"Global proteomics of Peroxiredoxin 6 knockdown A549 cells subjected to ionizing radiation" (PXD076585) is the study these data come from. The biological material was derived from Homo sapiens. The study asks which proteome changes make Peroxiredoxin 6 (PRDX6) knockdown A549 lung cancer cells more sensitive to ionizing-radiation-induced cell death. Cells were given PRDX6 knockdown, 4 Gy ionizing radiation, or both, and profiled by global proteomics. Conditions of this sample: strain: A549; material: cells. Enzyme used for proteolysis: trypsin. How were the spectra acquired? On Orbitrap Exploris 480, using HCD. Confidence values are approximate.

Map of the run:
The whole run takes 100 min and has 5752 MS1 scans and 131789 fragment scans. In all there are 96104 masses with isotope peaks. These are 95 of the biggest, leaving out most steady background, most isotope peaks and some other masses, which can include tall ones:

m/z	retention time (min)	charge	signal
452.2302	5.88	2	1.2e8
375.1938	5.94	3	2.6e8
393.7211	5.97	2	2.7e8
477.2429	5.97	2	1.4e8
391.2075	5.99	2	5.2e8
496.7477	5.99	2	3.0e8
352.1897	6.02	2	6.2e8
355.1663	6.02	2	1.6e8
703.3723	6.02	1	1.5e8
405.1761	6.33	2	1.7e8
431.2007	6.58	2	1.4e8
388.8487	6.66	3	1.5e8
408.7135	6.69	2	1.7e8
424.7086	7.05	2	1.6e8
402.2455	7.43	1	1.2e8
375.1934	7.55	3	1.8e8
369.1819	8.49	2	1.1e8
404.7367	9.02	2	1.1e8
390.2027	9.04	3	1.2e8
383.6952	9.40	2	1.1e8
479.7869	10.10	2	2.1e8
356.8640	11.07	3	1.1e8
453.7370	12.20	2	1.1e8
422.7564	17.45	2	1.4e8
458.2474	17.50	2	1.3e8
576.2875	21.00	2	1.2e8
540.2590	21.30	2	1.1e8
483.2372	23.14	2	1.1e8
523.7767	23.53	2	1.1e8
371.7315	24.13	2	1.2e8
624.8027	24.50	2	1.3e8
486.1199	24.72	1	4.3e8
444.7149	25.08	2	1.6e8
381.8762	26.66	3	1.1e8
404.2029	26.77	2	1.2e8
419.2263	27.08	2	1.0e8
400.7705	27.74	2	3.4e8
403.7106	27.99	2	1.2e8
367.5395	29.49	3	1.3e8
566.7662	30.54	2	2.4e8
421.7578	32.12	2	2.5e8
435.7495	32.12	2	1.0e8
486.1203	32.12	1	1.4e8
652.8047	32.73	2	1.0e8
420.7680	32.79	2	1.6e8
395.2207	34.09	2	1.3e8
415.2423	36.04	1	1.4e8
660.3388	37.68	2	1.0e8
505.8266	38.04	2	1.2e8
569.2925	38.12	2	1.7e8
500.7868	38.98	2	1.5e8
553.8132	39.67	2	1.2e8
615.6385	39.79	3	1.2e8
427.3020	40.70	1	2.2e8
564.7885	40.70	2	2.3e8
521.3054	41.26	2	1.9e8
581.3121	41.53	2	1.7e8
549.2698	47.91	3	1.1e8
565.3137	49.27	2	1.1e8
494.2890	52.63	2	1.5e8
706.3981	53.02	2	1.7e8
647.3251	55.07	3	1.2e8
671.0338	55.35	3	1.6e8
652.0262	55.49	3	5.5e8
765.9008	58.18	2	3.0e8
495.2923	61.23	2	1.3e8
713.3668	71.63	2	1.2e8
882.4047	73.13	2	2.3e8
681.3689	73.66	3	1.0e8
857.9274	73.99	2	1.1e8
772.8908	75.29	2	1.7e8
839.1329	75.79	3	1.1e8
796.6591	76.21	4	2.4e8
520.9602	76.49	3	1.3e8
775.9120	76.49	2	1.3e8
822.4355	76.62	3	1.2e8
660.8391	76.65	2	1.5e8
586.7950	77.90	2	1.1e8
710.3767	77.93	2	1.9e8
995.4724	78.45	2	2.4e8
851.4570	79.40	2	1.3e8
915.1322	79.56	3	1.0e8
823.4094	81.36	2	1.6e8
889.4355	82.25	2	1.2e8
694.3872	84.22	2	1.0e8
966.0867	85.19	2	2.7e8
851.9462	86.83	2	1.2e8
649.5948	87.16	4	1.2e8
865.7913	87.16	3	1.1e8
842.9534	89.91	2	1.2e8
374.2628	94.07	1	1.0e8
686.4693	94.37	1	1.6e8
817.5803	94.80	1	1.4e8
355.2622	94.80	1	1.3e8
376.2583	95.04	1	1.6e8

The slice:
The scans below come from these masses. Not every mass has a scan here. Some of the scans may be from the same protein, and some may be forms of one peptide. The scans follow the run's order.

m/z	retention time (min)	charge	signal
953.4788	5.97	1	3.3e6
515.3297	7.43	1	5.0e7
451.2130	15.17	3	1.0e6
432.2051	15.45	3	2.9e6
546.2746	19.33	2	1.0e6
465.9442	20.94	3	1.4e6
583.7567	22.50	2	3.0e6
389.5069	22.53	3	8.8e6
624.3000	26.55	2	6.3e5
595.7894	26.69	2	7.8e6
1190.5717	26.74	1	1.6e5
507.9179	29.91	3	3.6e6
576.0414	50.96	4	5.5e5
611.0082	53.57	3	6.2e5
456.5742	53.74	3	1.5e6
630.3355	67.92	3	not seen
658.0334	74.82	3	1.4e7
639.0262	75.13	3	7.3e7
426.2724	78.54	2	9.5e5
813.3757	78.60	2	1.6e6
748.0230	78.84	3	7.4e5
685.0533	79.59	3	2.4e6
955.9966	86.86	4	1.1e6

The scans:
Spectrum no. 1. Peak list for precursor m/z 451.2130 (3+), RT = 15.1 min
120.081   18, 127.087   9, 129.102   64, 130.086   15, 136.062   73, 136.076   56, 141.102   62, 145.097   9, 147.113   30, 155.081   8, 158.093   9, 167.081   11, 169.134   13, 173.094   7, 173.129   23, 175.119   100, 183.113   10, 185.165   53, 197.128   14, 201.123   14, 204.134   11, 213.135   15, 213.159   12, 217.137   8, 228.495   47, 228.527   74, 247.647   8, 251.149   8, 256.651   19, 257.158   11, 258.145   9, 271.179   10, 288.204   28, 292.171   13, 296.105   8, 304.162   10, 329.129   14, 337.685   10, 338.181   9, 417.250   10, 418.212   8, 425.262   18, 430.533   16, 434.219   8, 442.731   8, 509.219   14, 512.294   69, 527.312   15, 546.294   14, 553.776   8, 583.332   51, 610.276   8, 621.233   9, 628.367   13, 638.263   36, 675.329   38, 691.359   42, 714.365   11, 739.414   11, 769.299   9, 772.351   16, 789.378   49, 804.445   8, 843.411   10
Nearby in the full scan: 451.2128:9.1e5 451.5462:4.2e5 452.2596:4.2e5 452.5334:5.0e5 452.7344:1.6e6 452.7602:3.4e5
Candidates, best first:
- K[+57.0215]C[+57.0215]YEMASHLR - about even
- [+57.0215]-KC[+57.0215]YEMASHLR - less likely
The fragments leave the site open.
Protein: Profilin-1 (PFN1, P07737), if the peptide is right
Annotated peaks for the first candidate: 136.076 Y immonium, 158.093 y1-17, 175.119 y1, 213.135 y3(2+), 247.647 y4-18(2+), 256.651 y4(2+), 271.179 y2-17, 288.204 y2, 292.171 y5(2+), 329.129 b2-17, 338.181 int SHL, 425.262 y3, 509.219 b3, 512.294 y4, 583.332 y5, 621.233 b4-17, 638.263 b4, 714.365 y6, 769.299 b5, 843.411 y7

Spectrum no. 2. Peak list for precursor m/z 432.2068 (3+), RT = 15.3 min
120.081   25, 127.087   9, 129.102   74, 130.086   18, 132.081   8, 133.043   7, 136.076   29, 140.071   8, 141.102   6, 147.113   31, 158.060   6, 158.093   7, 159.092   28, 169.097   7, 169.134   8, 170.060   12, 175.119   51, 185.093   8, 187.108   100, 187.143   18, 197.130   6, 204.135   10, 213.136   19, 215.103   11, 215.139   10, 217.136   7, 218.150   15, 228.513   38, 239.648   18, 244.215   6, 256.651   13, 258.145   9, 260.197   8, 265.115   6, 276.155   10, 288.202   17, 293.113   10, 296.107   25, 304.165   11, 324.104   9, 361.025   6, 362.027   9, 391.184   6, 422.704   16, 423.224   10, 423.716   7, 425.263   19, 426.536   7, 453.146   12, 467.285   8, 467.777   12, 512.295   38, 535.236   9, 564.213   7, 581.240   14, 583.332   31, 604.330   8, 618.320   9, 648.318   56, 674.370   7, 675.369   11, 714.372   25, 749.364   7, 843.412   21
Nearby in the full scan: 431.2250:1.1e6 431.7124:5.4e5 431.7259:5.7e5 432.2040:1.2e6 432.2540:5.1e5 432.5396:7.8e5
Candidates, best first:
- KC[+57.0215]YEMASHLR - almost certain
Protein: Profilin-1 (PFN1, P07737)
Annotated peaks: 133.043 C(cam) immonium, 136.076 Y immonium, 158.093 y1-17, 175.119 y1, 213.136 y3(2+), 256.651 y4(2+), 288.202 y2, 425.263 y3, 453.146 int C[+57.0215]YE, 512.295 y4, 564.213 b4-17, 581.240 b4, 583.332 y5, 714.372 y6, 843.412 y7

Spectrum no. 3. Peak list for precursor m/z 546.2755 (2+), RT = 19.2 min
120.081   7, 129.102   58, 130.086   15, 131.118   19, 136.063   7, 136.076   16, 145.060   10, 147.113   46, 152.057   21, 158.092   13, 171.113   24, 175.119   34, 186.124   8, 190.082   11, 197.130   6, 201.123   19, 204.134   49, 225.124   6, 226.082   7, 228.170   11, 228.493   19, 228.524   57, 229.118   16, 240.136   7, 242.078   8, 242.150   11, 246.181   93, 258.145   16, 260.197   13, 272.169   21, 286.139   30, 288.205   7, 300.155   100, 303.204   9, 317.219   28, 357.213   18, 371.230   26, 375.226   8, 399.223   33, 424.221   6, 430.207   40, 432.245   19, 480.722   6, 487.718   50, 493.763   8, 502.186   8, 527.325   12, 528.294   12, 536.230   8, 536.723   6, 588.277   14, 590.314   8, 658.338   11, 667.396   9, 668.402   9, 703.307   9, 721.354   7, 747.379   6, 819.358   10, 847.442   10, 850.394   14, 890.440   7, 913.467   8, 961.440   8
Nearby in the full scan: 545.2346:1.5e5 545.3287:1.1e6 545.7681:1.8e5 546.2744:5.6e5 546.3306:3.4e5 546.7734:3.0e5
Candidates, best first:
- LGAEMESLGGK - highly likely
Protein: Receptor-type tyrosine-protein phosphatase beta (PTPRB, P23467)
Annotated peaks: 129.102 y1-18, 130.086 y1-17, 147.113 y1, 171.113 b2, 186.124 y2-18, 204.134 y2, 242.150 b3, 357.213 y4-17, 480.722 y10-18(2+), 590.314 y6, 721.354 y7, 850.394 y8

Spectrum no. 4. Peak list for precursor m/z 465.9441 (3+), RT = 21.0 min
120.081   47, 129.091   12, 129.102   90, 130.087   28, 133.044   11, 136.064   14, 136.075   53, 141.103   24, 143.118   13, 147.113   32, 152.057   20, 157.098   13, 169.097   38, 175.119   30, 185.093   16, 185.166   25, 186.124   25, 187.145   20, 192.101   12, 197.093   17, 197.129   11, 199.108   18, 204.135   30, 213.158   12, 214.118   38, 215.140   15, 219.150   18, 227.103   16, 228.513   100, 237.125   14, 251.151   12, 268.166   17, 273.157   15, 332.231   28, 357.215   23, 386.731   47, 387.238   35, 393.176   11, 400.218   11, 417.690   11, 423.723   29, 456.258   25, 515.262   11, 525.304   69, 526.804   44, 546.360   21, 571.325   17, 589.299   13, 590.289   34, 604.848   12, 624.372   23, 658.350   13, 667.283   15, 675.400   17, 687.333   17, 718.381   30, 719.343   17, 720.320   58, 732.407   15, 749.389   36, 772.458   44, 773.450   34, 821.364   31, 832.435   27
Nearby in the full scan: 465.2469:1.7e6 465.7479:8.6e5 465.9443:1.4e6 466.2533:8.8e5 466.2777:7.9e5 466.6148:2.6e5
Candidates, best first:
- KEVPAVPETLK[+57.0215]K - more likely than not
Protein: Large ribosomal subunit protein uL30 (RPL7, P18124), if the peptide is right
Annotated peaks: 129.102 y1-18, 130.087 y1-17, 147.113 y1, 332.231 y2, 357.215 b3, 386.731 y6(2+), 525.304 b5, 546.360 y4, 624.372 b6, 675.400 y5, 772.458 y6

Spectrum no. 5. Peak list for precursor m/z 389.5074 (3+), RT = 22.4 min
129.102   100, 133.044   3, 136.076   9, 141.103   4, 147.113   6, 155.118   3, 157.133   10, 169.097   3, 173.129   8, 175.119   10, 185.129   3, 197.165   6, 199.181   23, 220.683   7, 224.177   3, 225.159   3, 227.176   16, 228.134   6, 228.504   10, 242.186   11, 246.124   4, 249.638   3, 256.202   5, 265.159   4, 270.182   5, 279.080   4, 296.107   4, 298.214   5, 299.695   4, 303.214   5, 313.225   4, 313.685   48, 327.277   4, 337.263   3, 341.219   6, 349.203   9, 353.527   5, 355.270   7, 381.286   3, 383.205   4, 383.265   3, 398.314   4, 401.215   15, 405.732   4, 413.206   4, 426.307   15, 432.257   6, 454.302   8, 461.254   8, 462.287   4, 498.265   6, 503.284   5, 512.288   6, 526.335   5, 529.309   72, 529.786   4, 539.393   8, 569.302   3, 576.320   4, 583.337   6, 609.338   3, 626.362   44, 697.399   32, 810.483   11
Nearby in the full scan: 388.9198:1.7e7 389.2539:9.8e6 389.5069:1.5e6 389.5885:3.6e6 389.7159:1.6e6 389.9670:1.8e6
Relative to scan 2, this peptide measures about 128.10 Da lighter. Shared peaks include scan 2's y1, y4 and y5.
Candidates, best first:
- C[+57.0215]YEMASHLR - highly likely
Protein: Profilin-1 (PFN1, P07737)
Annotated peaks: 133.044 a1, 136.076 Y immonium, 175.119 y1, 296.107 a2, 413.206 y7-18(2+), 512.288 y4, 583.337 y5
Another precursor seems to contribute: IKIIAPPERK, charge 3, m/z 388.92; its peaks: 147.113 y1, 242.186 b2, 303.214 y2, 355.270 b3, 432.257 y3, 529.309 y4, 539.393 b5, 626.362 y5, 697.399 y6, 810.483 y7

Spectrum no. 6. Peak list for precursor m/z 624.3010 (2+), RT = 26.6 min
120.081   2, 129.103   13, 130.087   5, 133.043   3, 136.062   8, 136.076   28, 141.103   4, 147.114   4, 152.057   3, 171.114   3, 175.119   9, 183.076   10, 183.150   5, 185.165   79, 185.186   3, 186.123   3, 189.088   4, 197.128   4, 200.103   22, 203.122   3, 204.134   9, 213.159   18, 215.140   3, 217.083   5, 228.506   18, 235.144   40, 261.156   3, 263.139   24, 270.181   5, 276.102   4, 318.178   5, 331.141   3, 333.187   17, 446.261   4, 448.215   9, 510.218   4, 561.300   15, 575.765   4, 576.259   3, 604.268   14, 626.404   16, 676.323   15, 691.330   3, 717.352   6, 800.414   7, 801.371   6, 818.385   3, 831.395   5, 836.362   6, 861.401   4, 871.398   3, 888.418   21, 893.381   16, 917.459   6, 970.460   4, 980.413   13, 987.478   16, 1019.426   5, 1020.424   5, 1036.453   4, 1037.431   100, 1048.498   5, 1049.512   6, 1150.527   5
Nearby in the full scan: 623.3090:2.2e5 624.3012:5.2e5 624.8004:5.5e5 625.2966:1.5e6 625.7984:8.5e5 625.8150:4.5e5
Candidates, best first:
- AQMVQEDLE[+57.0215]K - less likely
Protein: Moesin (MSN, P26038), if the peptide is right
Annotated peaks: 129.103 y1-18, 130.087 y1-17, 147.114 y1, 183.076 b2-17, 200.103 b2, 331.141 b3, 446.261 y3, 801.371 y6-17, 818.385 y6, 917.459 y7, 1048.498 y8

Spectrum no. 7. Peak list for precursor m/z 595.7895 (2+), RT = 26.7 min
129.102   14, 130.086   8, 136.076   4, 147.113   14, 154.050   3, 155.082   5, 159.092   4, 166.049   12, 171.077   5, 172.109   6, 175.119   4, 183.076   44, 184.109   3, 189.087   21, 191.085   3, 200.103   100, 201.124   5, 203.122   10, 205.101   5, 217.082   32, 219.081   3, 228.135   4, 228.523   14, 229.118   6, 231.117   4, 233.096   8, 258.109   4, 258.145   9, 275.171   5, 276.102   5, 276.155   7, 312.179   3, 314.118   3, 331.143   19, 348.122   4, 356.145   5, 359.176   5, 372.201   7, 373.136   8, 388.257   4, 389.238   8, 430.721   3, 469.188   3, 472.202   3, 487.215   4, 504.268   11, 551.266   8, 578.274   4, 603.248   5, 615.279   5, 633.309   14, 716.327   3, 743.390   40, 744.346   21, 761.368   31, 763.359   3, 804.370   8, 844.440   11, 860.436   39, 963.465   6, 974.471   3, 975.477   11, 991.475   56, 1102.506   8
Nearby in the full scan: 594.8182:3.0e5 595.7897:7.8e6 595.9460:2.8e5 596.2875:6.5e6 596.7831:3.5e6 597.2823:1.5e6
Candidates, best first:
- AQMVQEDLEK - almost certain
Protein: Moesin (MSN, P26038)
Annotated peaks: 129.102 y1-18, 130.086 y1-17, 147.113 y1, 172.109 a2, 183.076 b2-17, 200.103 b2, 201.124 int DL-28, 203.122 int MV-28, 228.135 int VQ, 229.118 int DL, 231.117 int MV, 258.109 int QE, 258.145 y2-18, 276.155 y2, 314.118 b3-17, 331.143 b3, 359.176 int QMV, 373.136 int QED, 389.238 y3, 430.721 y7(2+), 472.202 int VQED, 504.268 y4, 551.266 y9-18(2+), 633.309 y5, 744.346 y6-17, 761.368 y6, 860.436 y7, 991.475 y8, 1102.506 y9-17

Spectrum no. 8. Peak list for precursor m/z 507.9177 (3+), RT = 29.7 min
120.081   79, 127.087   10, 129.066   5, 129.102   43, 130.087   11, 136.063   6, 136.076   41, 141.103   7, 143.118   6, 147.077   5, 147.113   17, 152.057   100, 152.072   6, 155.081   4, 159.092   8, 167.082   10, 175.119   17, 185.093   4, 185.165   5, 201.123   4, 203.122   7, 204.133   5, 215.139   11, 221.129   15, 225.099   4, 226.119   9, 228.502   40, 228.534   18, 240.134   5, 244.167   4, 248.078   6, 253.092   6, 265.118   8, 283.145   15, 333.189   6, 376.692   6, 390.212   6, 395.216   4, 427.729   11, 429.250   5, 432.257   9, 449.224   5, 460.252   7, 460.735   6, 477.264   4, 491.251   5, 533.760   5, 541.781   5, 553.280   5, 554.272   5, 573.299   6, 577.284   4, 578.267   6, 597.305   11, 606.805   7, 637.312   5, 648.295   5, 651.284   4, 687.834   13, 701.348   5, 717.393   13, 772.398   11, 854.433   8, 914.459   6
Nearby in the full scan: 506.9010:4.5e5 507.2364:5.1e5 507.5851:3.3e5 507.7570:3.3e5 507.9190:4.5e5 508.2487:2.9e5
Candidates, best first:
- FYEEVHD[+57.0215]LERK - more likely than not
- FYEEVHDLE[+57.0215]RK - less likely
The fragments leave the site open.
Protein: Nucleosome assembly protein 1-like 4 (NAP1L4, Q99733) (or a close relative), if the peptide is right
Annotated peaks for the first candidate: 120.081 F immonium, 129.102 y1-18, 130.087 y1-17, 136.076 Y immonium, 147.113 y1, 283.145 a2, 427.729 y6(2+), 432.257 y3, 477.264 y7(2+), 541.781 y8(2+), 597.305 y9-18(2+), 687.834 y10(2+), 717.393 y5, 854.433 y6

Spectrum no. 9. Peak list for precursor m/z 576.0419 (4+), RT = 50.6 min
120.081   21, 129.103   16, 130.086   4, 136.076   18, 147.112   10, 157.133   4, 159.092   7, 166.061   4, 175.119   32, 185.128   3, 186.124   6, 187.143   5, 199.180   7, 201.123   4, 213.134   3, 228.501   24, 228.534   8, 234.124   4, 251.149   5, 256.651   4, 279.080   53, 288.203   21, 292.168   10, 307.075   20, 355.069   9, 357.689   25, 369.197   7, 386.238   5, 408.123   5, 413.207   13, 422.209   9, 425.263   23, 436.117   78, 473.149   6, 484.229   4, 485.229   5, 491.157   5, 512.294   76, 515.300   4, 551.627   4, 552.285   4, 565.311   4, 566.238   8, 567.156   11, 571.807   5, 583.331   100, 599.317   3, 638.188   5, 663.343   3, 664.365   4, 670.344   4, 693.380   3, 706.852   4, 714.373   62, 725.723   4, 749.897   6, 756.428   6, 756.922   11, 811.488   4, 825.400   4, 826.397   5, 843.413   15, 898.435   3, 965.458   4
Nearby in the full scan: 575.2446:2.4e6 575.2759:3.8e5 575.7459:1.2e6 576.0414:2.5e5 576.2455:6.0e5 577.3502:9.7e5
Candidates, best first:
- EGVHGGLINKKC[+57.0215]YEMASHLR as its M+2 isotope - highly likely
- EGVHGGLIN[+0.9840]KKC[+57.0215]YEMASHLR as its M+1 isotope - less likely
Either deamidation, or the instrument picked a heavier isotope.
Protein: Profilin-1 (PFN1, P07737)
Annotated peaks for the first candidate: 136.076 Y immonium, 175.119 y1, 213.134 y3(2+), 251.149 int HL, 256.651 y4(2+), 288.203 y2, 292.168 y5(2+), 357.689 y6(2+), 413.207 y7-18(2+), 422.209 y7(2+), 425.263 y3, 512.294 y4, 583.331 y5, 714.373 y6, 843.413 y7

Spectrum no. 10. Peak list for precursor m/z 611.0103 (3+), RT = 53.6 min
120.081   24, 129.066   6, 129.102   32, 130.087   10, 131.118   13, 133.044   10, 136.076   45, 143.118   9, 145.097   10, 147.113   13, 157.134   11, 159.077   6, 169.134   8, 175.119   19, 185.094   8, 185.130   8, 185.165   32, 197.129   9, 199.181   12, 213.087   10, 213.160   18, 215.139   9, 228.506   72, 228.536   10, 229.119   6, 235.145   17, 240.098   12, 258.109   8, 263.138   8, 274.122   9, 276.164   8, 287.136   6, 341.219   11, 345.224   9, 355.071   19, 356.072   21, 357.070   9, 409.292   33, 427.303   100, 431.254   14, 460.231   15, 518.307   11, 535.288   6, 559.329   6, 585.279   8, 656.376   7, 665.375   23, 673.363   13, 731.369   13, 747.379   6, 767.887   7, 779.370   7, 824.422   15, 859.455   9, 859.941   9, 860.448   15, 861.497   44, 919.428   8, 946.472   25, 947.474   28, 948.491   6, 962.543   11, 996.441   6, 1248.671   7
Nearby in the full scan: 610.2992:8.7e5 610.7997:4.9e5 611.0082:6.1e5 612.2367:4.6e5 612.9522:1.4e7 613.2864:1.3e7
Candidates, best first:
- VLEQLTGQTPVFSK[+57.0215]AR - about even
Protein: Large ribosomal subunit protein uL5 (RPL11, P62913), if the peptide is right
Annotated peaks: 120.081 F immonium, 175.119 y1, 185.165 a2, 213.160 b2, 287.136 int TGQ, 431.254 y7(2+), 518.307 y4, 665.375 y5, 861.497 y7, 962.543 y8, 1248.671 y11

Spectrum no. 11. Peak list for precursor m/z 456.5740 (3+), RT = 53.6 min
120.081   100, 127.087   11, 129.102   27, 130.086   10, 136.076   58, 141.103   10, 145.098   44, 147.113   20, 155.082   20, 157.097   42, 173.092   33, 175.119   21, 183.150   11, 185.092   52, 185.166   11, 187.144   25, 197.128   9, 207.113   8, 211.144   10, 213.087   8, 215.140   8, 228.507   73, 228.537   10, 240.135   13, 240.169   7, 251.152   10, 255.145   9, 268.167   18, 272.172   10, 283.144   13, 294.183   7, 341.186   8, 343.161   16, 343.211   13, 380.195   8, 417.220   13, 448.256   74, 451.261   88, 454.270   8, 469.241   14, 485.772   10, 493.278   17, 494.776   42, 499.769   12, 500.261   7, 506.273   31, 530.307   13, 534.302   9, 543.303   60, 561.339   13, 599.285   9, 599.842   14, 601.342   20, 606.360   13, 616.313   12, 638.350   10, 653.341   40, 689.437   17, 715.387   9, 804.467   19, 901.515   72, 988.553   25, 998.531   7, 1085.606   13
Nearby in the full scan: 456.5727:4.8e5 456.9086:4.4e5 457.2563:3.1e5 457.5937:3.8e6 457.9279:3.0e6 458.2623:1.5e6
Candidates, best first:
- KAPD[+57.0215]FVFYAPR - about even
- K[+57.0215]APDFVFYAPR - less likely
The fragments leave the site open.
Protein: Moesin (MSN, P26038) (or a close relative), if the peptide is right
Annotated peaks for the first candidate: 120.081 F immonium, 136.076 Y immonium, 175.119 y1, 255.145 y2-17, 272.172 y2, 343.211 y3, 469.241 b4, 506.273 y4, 599.285 b5-17, 616.313 b5, 653.341 y5, 715.387 b6

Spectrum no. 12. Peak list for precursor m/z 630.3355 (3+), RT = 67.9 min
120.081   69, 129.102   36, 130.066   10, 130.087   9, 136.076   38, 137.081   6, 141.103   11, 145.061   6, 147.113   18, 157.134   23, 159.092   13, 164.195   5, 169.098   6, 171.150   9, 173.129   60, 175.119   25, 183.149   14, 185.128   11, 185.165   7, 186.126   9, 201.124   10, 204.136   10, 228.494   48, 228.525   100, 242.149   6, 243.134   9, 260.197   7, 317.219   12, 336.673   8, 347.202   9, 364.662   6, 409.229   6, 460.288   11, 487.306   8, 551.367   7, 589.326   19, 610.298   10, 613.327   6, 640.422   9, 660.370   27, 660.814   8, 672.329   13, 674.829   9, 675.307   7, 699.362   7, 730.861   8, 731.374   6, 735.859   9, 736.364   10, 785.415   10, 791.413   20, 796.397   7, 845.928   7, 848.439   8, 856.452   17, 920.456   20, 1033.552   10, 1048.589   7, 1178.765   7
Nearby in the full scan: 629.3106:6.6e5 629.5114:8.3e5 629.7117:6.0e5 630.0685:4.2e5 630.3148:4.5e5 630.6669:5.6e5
Candidates, best first:
- K[+57.0215]TQEQLALEMAELTAR - less likely
- KTQE[+57.0215]QLALEMAELTAR - less likely
- [+57.0215]-KTQEQLALEMAELTAR - less likely
The fragments leave the site open.
Protein: Moesin (MSN, P26038), if the peptide is right
Annotated peaks for the first candidate: 175.119 y1, 336.673 b5(2+), 347.202 y3, 460.288 y4, 589.326 y5, 660.370 y6, 672.329 b5, 785.415 b6, 791.413 y7, 856.452 b7, 920.456 y8, 1033.552 y9

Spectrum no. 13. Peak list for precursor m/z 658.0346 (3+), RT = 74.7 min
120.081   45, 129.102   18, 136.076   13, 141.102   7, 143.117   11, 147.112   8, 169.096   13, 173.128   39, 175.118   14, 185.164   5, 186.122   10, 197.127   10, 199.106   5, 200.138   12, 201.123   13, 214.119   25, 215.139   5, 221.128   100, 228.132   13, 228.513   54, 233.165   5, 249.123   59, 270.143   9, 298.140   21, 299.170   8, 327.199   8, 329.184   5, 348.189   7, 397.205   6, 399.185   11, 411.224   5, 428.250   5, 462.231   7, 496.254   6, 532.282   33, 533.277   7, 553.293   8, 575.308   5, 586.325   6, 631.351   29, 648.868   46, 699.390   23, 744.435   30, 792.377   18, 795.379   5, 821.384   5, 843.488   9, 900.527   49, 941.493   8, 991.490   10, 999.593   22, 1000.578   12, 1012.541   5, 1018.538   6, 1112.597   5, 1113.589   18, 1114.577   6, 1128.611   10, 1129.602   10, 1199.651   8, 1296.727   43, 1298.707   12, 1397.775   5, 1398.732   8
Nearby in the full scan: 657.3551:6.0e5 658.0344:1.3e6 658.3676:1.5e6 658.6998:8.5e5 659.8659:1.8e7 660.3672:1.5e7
Candidates, best first:
- TFVNITPAEVGVLVGK[+57.0215]DR - about even
- TFVNITPAEVGVLVGKD[+57.0215]R - less likely
The fragments leave the site open.
Protein: Profilin-1 (PFN1, P07737), if the peptide is right
Annotated peaks for the first candidate: 120.081 F immonium, 141.102 int PA-28, 169.096 int PA, 175.118 y1, 186.122 int VN-28, 197.127 int IT-18, 199.106 int TP, 200.138 int NI-28, 214.119 int VN, 215.139 int IT, 221.128 a2, 228.132 int NI, 249.123 b2, 270.143 int TPA, 298.140 int PAE, 348.189 b3, 397.205 int PAEV, 399.185 int TPAE, 428.250 int VNIT, 462.231 b4, 532.282 y4, 553.293 int PAEVGV, 631.351 y5, 648.868 y12(2+), 699.390 y13(2+), 744.435 y6, 900.527 y8, 999.593 y9, 1296.727 y12, 1397.775 y13

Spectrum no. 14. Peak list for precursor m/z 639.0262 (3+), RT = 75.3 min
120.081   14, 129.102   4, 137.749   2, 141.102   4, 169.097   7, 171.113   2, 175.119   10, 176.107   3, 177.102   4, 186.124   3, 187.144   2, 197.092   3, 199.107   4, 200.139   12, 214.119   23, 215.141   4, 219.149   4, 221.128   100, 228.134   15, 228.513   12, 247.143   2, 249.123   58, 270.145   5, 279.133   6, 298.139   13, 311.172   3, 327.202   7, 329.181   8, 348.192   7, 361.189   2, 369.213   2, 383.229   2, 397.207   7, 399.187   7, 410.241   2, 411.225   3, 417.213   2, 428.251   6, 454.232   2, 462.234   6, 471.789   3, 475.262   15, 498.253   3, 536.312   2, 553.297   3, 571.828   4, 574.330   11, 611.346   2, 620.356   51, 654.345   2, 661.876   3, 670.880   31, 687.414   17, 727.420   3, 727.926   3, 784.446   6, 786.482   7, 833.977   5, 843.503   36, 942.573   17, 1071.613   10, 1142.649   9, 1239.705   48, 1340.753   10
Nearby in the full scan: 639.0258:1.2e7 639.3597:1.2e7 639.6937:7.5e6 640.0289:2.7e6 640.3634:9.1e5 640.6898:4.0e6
Candidates, best first:
- TFVNITPAEVGVLVGKDR - almost certain
Protein: Profilin-1 (PFN1, P07737)
Annotated peaks: 120.081 F immonium, 141.102 int PA-28, 169.097 int PA, 171.113 int TP-28, 175.119 y1, 186.124 int GK, 187.144 int IT-28, 199.107 int TP, 200.139 int NI-28, 214.119 int VN, 215.141 int IT, 219.149 int FV-28, 221.128 a2, 228.134 int NI, 247.143 int FV, 249.123 b2, 270.145 int TPA, 298.139 int PAE, 311.172 int NIT-18, 327.202 int VNI, 329.181 int NIT, 348.192 b3, 361.189 int FVN, 383.229 int ITPA, 397.207 int PAEV, 399.187 int TPAE, 428.251 int VNIT, 454.232 int PAEVG, 462.234 b4, 471.789 y9(2+), 475.262 y4, 536.312 y10(2+), 553.297 int PAEVGV, 571.828 y11(2+), 574.330 y5, 611.346 y12-18(2+), 620.356 y12(2+), 661.876 y13-18(2+), 670.880 y13(2+), 687.414 y6, 727.420 y14(2+), 727.926 y14(2+)+i, 784.446 y15(2+), 786.482 y7, 833.977 y16(2+), 843.503 y8, 942.573 y9, 1071.613 y10, 1142.649 y11, 1239.705 y12, 1340.753 y13

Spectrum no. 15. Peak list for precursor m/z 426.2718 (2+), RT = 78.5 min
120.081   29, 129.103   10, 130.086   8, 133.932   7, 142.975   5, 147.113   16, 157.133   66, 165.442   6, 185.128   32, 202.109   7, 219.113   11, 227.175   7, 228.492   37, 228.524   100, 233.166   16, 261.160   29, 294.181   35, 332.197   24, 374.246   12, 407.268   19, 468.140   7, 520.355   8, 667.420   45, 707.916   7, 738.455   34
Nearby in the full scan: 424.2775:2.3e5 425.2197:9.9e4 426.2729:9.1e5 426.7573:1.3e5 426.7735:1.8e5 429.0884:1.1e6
Candidates, best first:
- LAFLLFK - almost certain
Protein: Large ribosomal subunit protein mL38 (MRPL38, Q96DV4)
Annotated peaks: 120.081 F immonium, 129.103 y1-18, 130.086 y1-17, 147.113 y1, 157.133 a2, 185.128 b2, 219.113 int AF, 227.175 int LL, 233.166 int FL-28, 261.160 int FL, 294.181 y2, 332.197 b3, 374.246 int FLL, 407.268 y3, 520.355 y4, 667.420 y5, 738.455 y6

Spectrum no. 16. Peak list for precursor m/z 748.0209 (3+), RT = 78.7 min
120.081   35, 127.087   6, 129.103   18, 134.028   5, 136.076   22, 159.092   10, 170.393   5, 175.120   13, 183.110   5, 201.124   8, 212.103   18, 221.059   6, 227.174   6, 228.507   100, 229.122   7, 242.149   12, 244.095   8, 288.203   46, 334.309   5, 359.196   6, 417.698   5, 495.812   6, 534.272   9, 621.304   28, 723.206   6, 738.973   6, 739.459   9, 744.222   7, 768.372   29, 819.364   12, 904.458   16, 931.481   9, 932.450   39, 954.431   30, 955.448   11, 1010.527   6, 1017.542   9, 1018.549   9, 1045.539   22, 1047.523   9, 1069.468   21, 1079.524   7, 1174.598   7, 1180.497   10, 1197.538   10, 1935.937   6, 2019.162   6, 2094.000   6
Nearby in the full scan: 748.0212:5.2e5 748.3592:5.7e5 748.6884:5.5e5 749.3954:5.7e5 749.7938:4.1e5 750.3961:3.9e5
Candidates, best first:
- C[+57.0215]SVIR[+0.9840]DSLLQDGEFSMDLR - less likely
Protein: Profilin-1 (PFN1, P07737), if the peptide is right
Annotated peaks: 120.081 F immonium, 175.120 y1, 201.124 int SL, 242.149 int LQ, 244.095 int QD, 288.203 y2, 534.272 y4, 621.304 y5, 768.372 y6, 819.364 b7, 904.458 a8, 932.450 b8, 954.431 y8, 1017.542 a9, 1018.549 a9+i, 1045.539 b9, 1069.468 y9, 1180.497 y10-17, 1197.538 y10

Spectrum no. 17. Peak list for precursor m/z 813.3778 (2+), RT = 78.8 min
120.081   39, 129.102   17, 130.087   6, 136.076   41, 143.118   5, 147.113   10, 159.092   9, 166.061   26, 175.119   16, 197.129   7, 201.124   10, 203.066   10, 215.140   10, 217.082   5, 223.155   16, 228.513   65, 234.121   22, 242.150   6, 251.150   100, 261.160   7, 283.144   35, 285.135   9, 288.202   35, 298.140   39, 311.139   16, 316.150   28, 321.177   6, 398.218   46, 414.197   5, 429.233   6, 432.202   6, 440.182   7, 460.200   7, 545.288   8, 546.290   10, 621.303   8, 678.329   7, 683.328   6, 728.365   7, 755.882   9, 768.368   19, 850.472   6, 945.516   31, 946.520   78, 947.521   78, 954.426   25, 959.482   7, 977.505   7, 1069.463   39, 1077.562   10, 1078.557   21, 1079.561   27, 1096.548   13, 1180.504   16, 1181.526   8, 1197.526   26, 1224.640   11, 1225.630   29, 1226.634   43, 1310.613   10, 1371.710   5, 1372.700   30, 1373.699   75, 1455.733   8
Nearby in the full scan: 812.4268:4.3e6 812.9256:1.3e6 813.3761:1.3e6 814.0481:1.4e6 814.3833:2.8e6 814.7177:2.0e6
Candidates, best first:
- DSLLQDGEFSMDLR - almost certain
Protein: Profilin-1 (PFN1, P07737)
Annotated peaks: 120.081 F immonium, 175.119 y1, 203.066 b2, 288.202 y2, 298.140 b3-18, 316.150 b3, 414.197 int LQDG, 429.233 b4, 621.303 y5, 768.368 y6, 954.426 y8, 1069.463 y9, 1180.504 y10-17, 1197.526 y10, 1310.613 y11

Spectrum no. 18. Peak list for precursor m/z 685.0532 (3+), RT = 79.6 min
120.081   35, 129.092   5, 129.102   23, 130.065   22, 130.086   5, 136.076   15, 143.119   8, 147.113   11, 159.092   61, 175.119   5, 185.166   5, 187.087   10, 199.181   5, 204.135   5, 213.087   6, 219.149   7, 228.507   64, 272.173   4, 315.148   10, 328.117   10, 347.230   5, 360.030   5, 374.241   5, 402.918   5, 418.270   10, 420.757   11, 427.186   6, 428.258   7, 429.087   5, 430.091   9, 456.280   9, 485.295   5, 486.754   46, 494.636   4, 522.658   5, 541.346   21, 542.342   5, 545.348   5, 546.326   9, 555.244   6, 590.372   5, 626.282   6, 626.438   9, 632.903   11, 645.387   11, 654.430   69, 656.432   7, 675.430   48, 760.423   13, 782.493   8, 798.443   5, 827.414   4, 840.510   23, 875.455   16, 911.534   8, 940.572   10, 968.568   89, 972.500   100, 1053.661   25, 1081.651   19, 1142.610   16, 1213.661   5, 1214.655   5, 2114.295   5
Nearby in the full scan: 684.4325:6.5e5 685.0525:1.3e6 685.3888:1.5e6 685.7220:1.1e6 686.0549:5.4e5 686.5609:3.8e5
Candidates, best first:
- RLSLEQIQKHPWYLGGK - highly likely
Protein: Serine/threonine-protein kinase BRSK1 (BRSK1, Q8TDC3)
Annotated peaks: 129.102 y1-18, 130.086 y1-17, 136.076 Y immonium, 147.113 y1, 159.092 W immonium, 204.135 y2, 374.241 y4, 420.757 b7(2+), 840.510 b7, 940.572 a8, 968.568 b8, 1213.661 y10, 1214.655 y10+i

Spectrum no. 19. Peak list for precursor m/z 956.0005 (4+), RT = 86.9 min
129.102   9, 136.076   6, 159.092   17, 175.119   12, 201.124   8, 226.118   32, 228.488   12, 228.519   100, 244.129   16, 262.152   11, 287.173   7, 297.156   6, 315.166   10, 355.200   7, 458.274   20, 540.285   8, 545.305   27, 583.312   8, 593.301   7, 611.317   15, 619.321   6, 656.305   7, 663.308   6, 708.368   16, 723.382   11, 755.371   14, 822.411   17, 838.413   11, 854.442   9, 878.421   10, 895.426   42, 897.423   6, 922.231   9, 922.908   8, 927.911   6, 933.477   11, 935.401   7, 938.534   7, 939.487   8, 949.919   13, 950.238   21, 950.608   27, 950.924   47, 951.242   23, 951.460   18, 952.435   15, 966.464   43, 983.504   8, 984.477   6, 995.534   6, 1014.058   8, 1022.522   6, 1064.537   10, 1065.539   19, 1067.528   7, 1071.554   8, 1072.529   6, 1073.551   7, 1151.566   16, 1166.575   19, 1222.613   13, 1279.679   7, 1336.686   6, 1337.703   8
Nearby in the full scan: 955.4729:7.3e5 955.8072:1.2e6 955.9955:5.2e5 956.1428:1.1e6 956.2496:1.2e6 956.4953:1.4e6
Candidates, best first:
- ATAAPAGAPPQPQDLEFTKLPN[+0.9840]GLVIASLENYSPVSR - about even
- ATAAPAGAPPQPQDLEFTKLPNGLVIASLENYSPVSR as its M+1 isotope - less likely
Either deamidation, or the instrument picked a heavier isotope.
Protein: Cytochrome b-c1 complex subunit 2, mitochondrial (UQCRC2, P22695), if the peptide is right
Annotated peaks for the first candidate: 136.076 Y immonium, 175.119 y1, 226.118 b3-18, 244.129 b3, 262.152 y2, 287.173 a4, 297.156 b4-18, 315.166 b4, 458.274 y4, 540.285 b7, 545.305 y5, 593.301 b8-18, 611.317 b8, 663.308 int PPQPQD, 708.368 b9, 822.411 y7, 933.477 b11, 951.460 y8, 1064.537 y9, 1151.566 y10, 1222.613 y11

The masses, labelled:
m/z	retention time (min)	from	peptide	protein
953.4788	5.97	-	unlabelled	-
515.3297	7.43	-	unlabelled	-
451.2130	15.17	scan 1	K[+57.0215]C[+57.0215]YEMASHLR (only a guess)	PFN1, if the peptide is right
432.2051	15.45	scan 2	KC[+57.0215]YEMASHLR	PFN1
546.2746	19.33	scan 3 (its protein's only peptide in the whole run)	LGAEMESLGGK	PTPRB (rests on one peptide)
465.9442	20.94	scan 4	KEVPAVPETLK[+57.0215]K (uncertain)	RPL7, if the peptide is right
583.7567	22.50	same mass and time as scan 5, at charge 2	C[+57.0215]YEMASHLR	PFN1
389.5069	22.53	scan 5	C[+57.0215]YEMASHLR	PFN1
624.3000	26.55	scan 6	AQMVQEDLE[+57.0215]K (only a guess)	MSN, if the peptide is right
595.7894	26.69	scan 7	AQMVQEDLEK	MSN
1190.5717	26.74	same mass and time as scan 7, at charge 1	AQMVQEDLEK	MSN
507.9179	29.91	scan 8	FYEEVHD[+57.0215]LERK (uncertain)	NAP1L4 (or a close relative), if the peptide is right
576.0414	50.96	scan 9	EGVHGGLINKKC[+57.0215]YEMASHLR as its M+2 isotope	PFN1
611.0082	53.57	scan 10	VLEQLTGQTPVFSK[+57.0215]AR (only a guess)	RPL11, if the peptide is right
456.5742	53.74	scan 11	KAPD[+57.0215]FVFYAPR (only a guess)	MSN (or a close relative), if the peptide is right
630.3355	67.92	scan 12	K[+57.0215]TQEQLALEMAELTAR (only a guess)	MSN, if the peptide is right
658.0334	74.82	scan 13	TFVNITPAEVGVLVGK[+57.0215]DR (uncertain)	PFN1, if the peptide is right
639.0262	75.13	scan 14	TFVNITPAEVGVLVGKDR	PFN1
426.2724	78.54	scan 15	LAFLLFK	MRPL38
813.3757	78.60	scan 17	DSLLQDGEFSMDLR	PFN1
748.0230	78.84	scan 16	C[+57.0215]SVIR[+0.9840]DSLLQDGEFSMDLR (only a guess)	PFN1, if the peptide is right
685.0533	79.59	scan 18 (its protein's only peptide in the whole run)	RLSLEQIQKHPWYLGGK	BRSK1 (rests on one peptide)
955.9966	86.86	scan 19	ATAAPAGAPPQPQDLEFTKLPN[+0.9840]GLVIASLENYSPVSR (uncertain)	UQCRC2, if the peptide is right

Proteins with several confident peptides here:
- Scans 2, 5, 9, 14 and 17: 5 peptides of Profilin-1 (PFN1, P07737). These scans cover residues 39-56, 76-89 and 117-136 of its 140 residues. Scans 1, 13 and 16 may belong here too.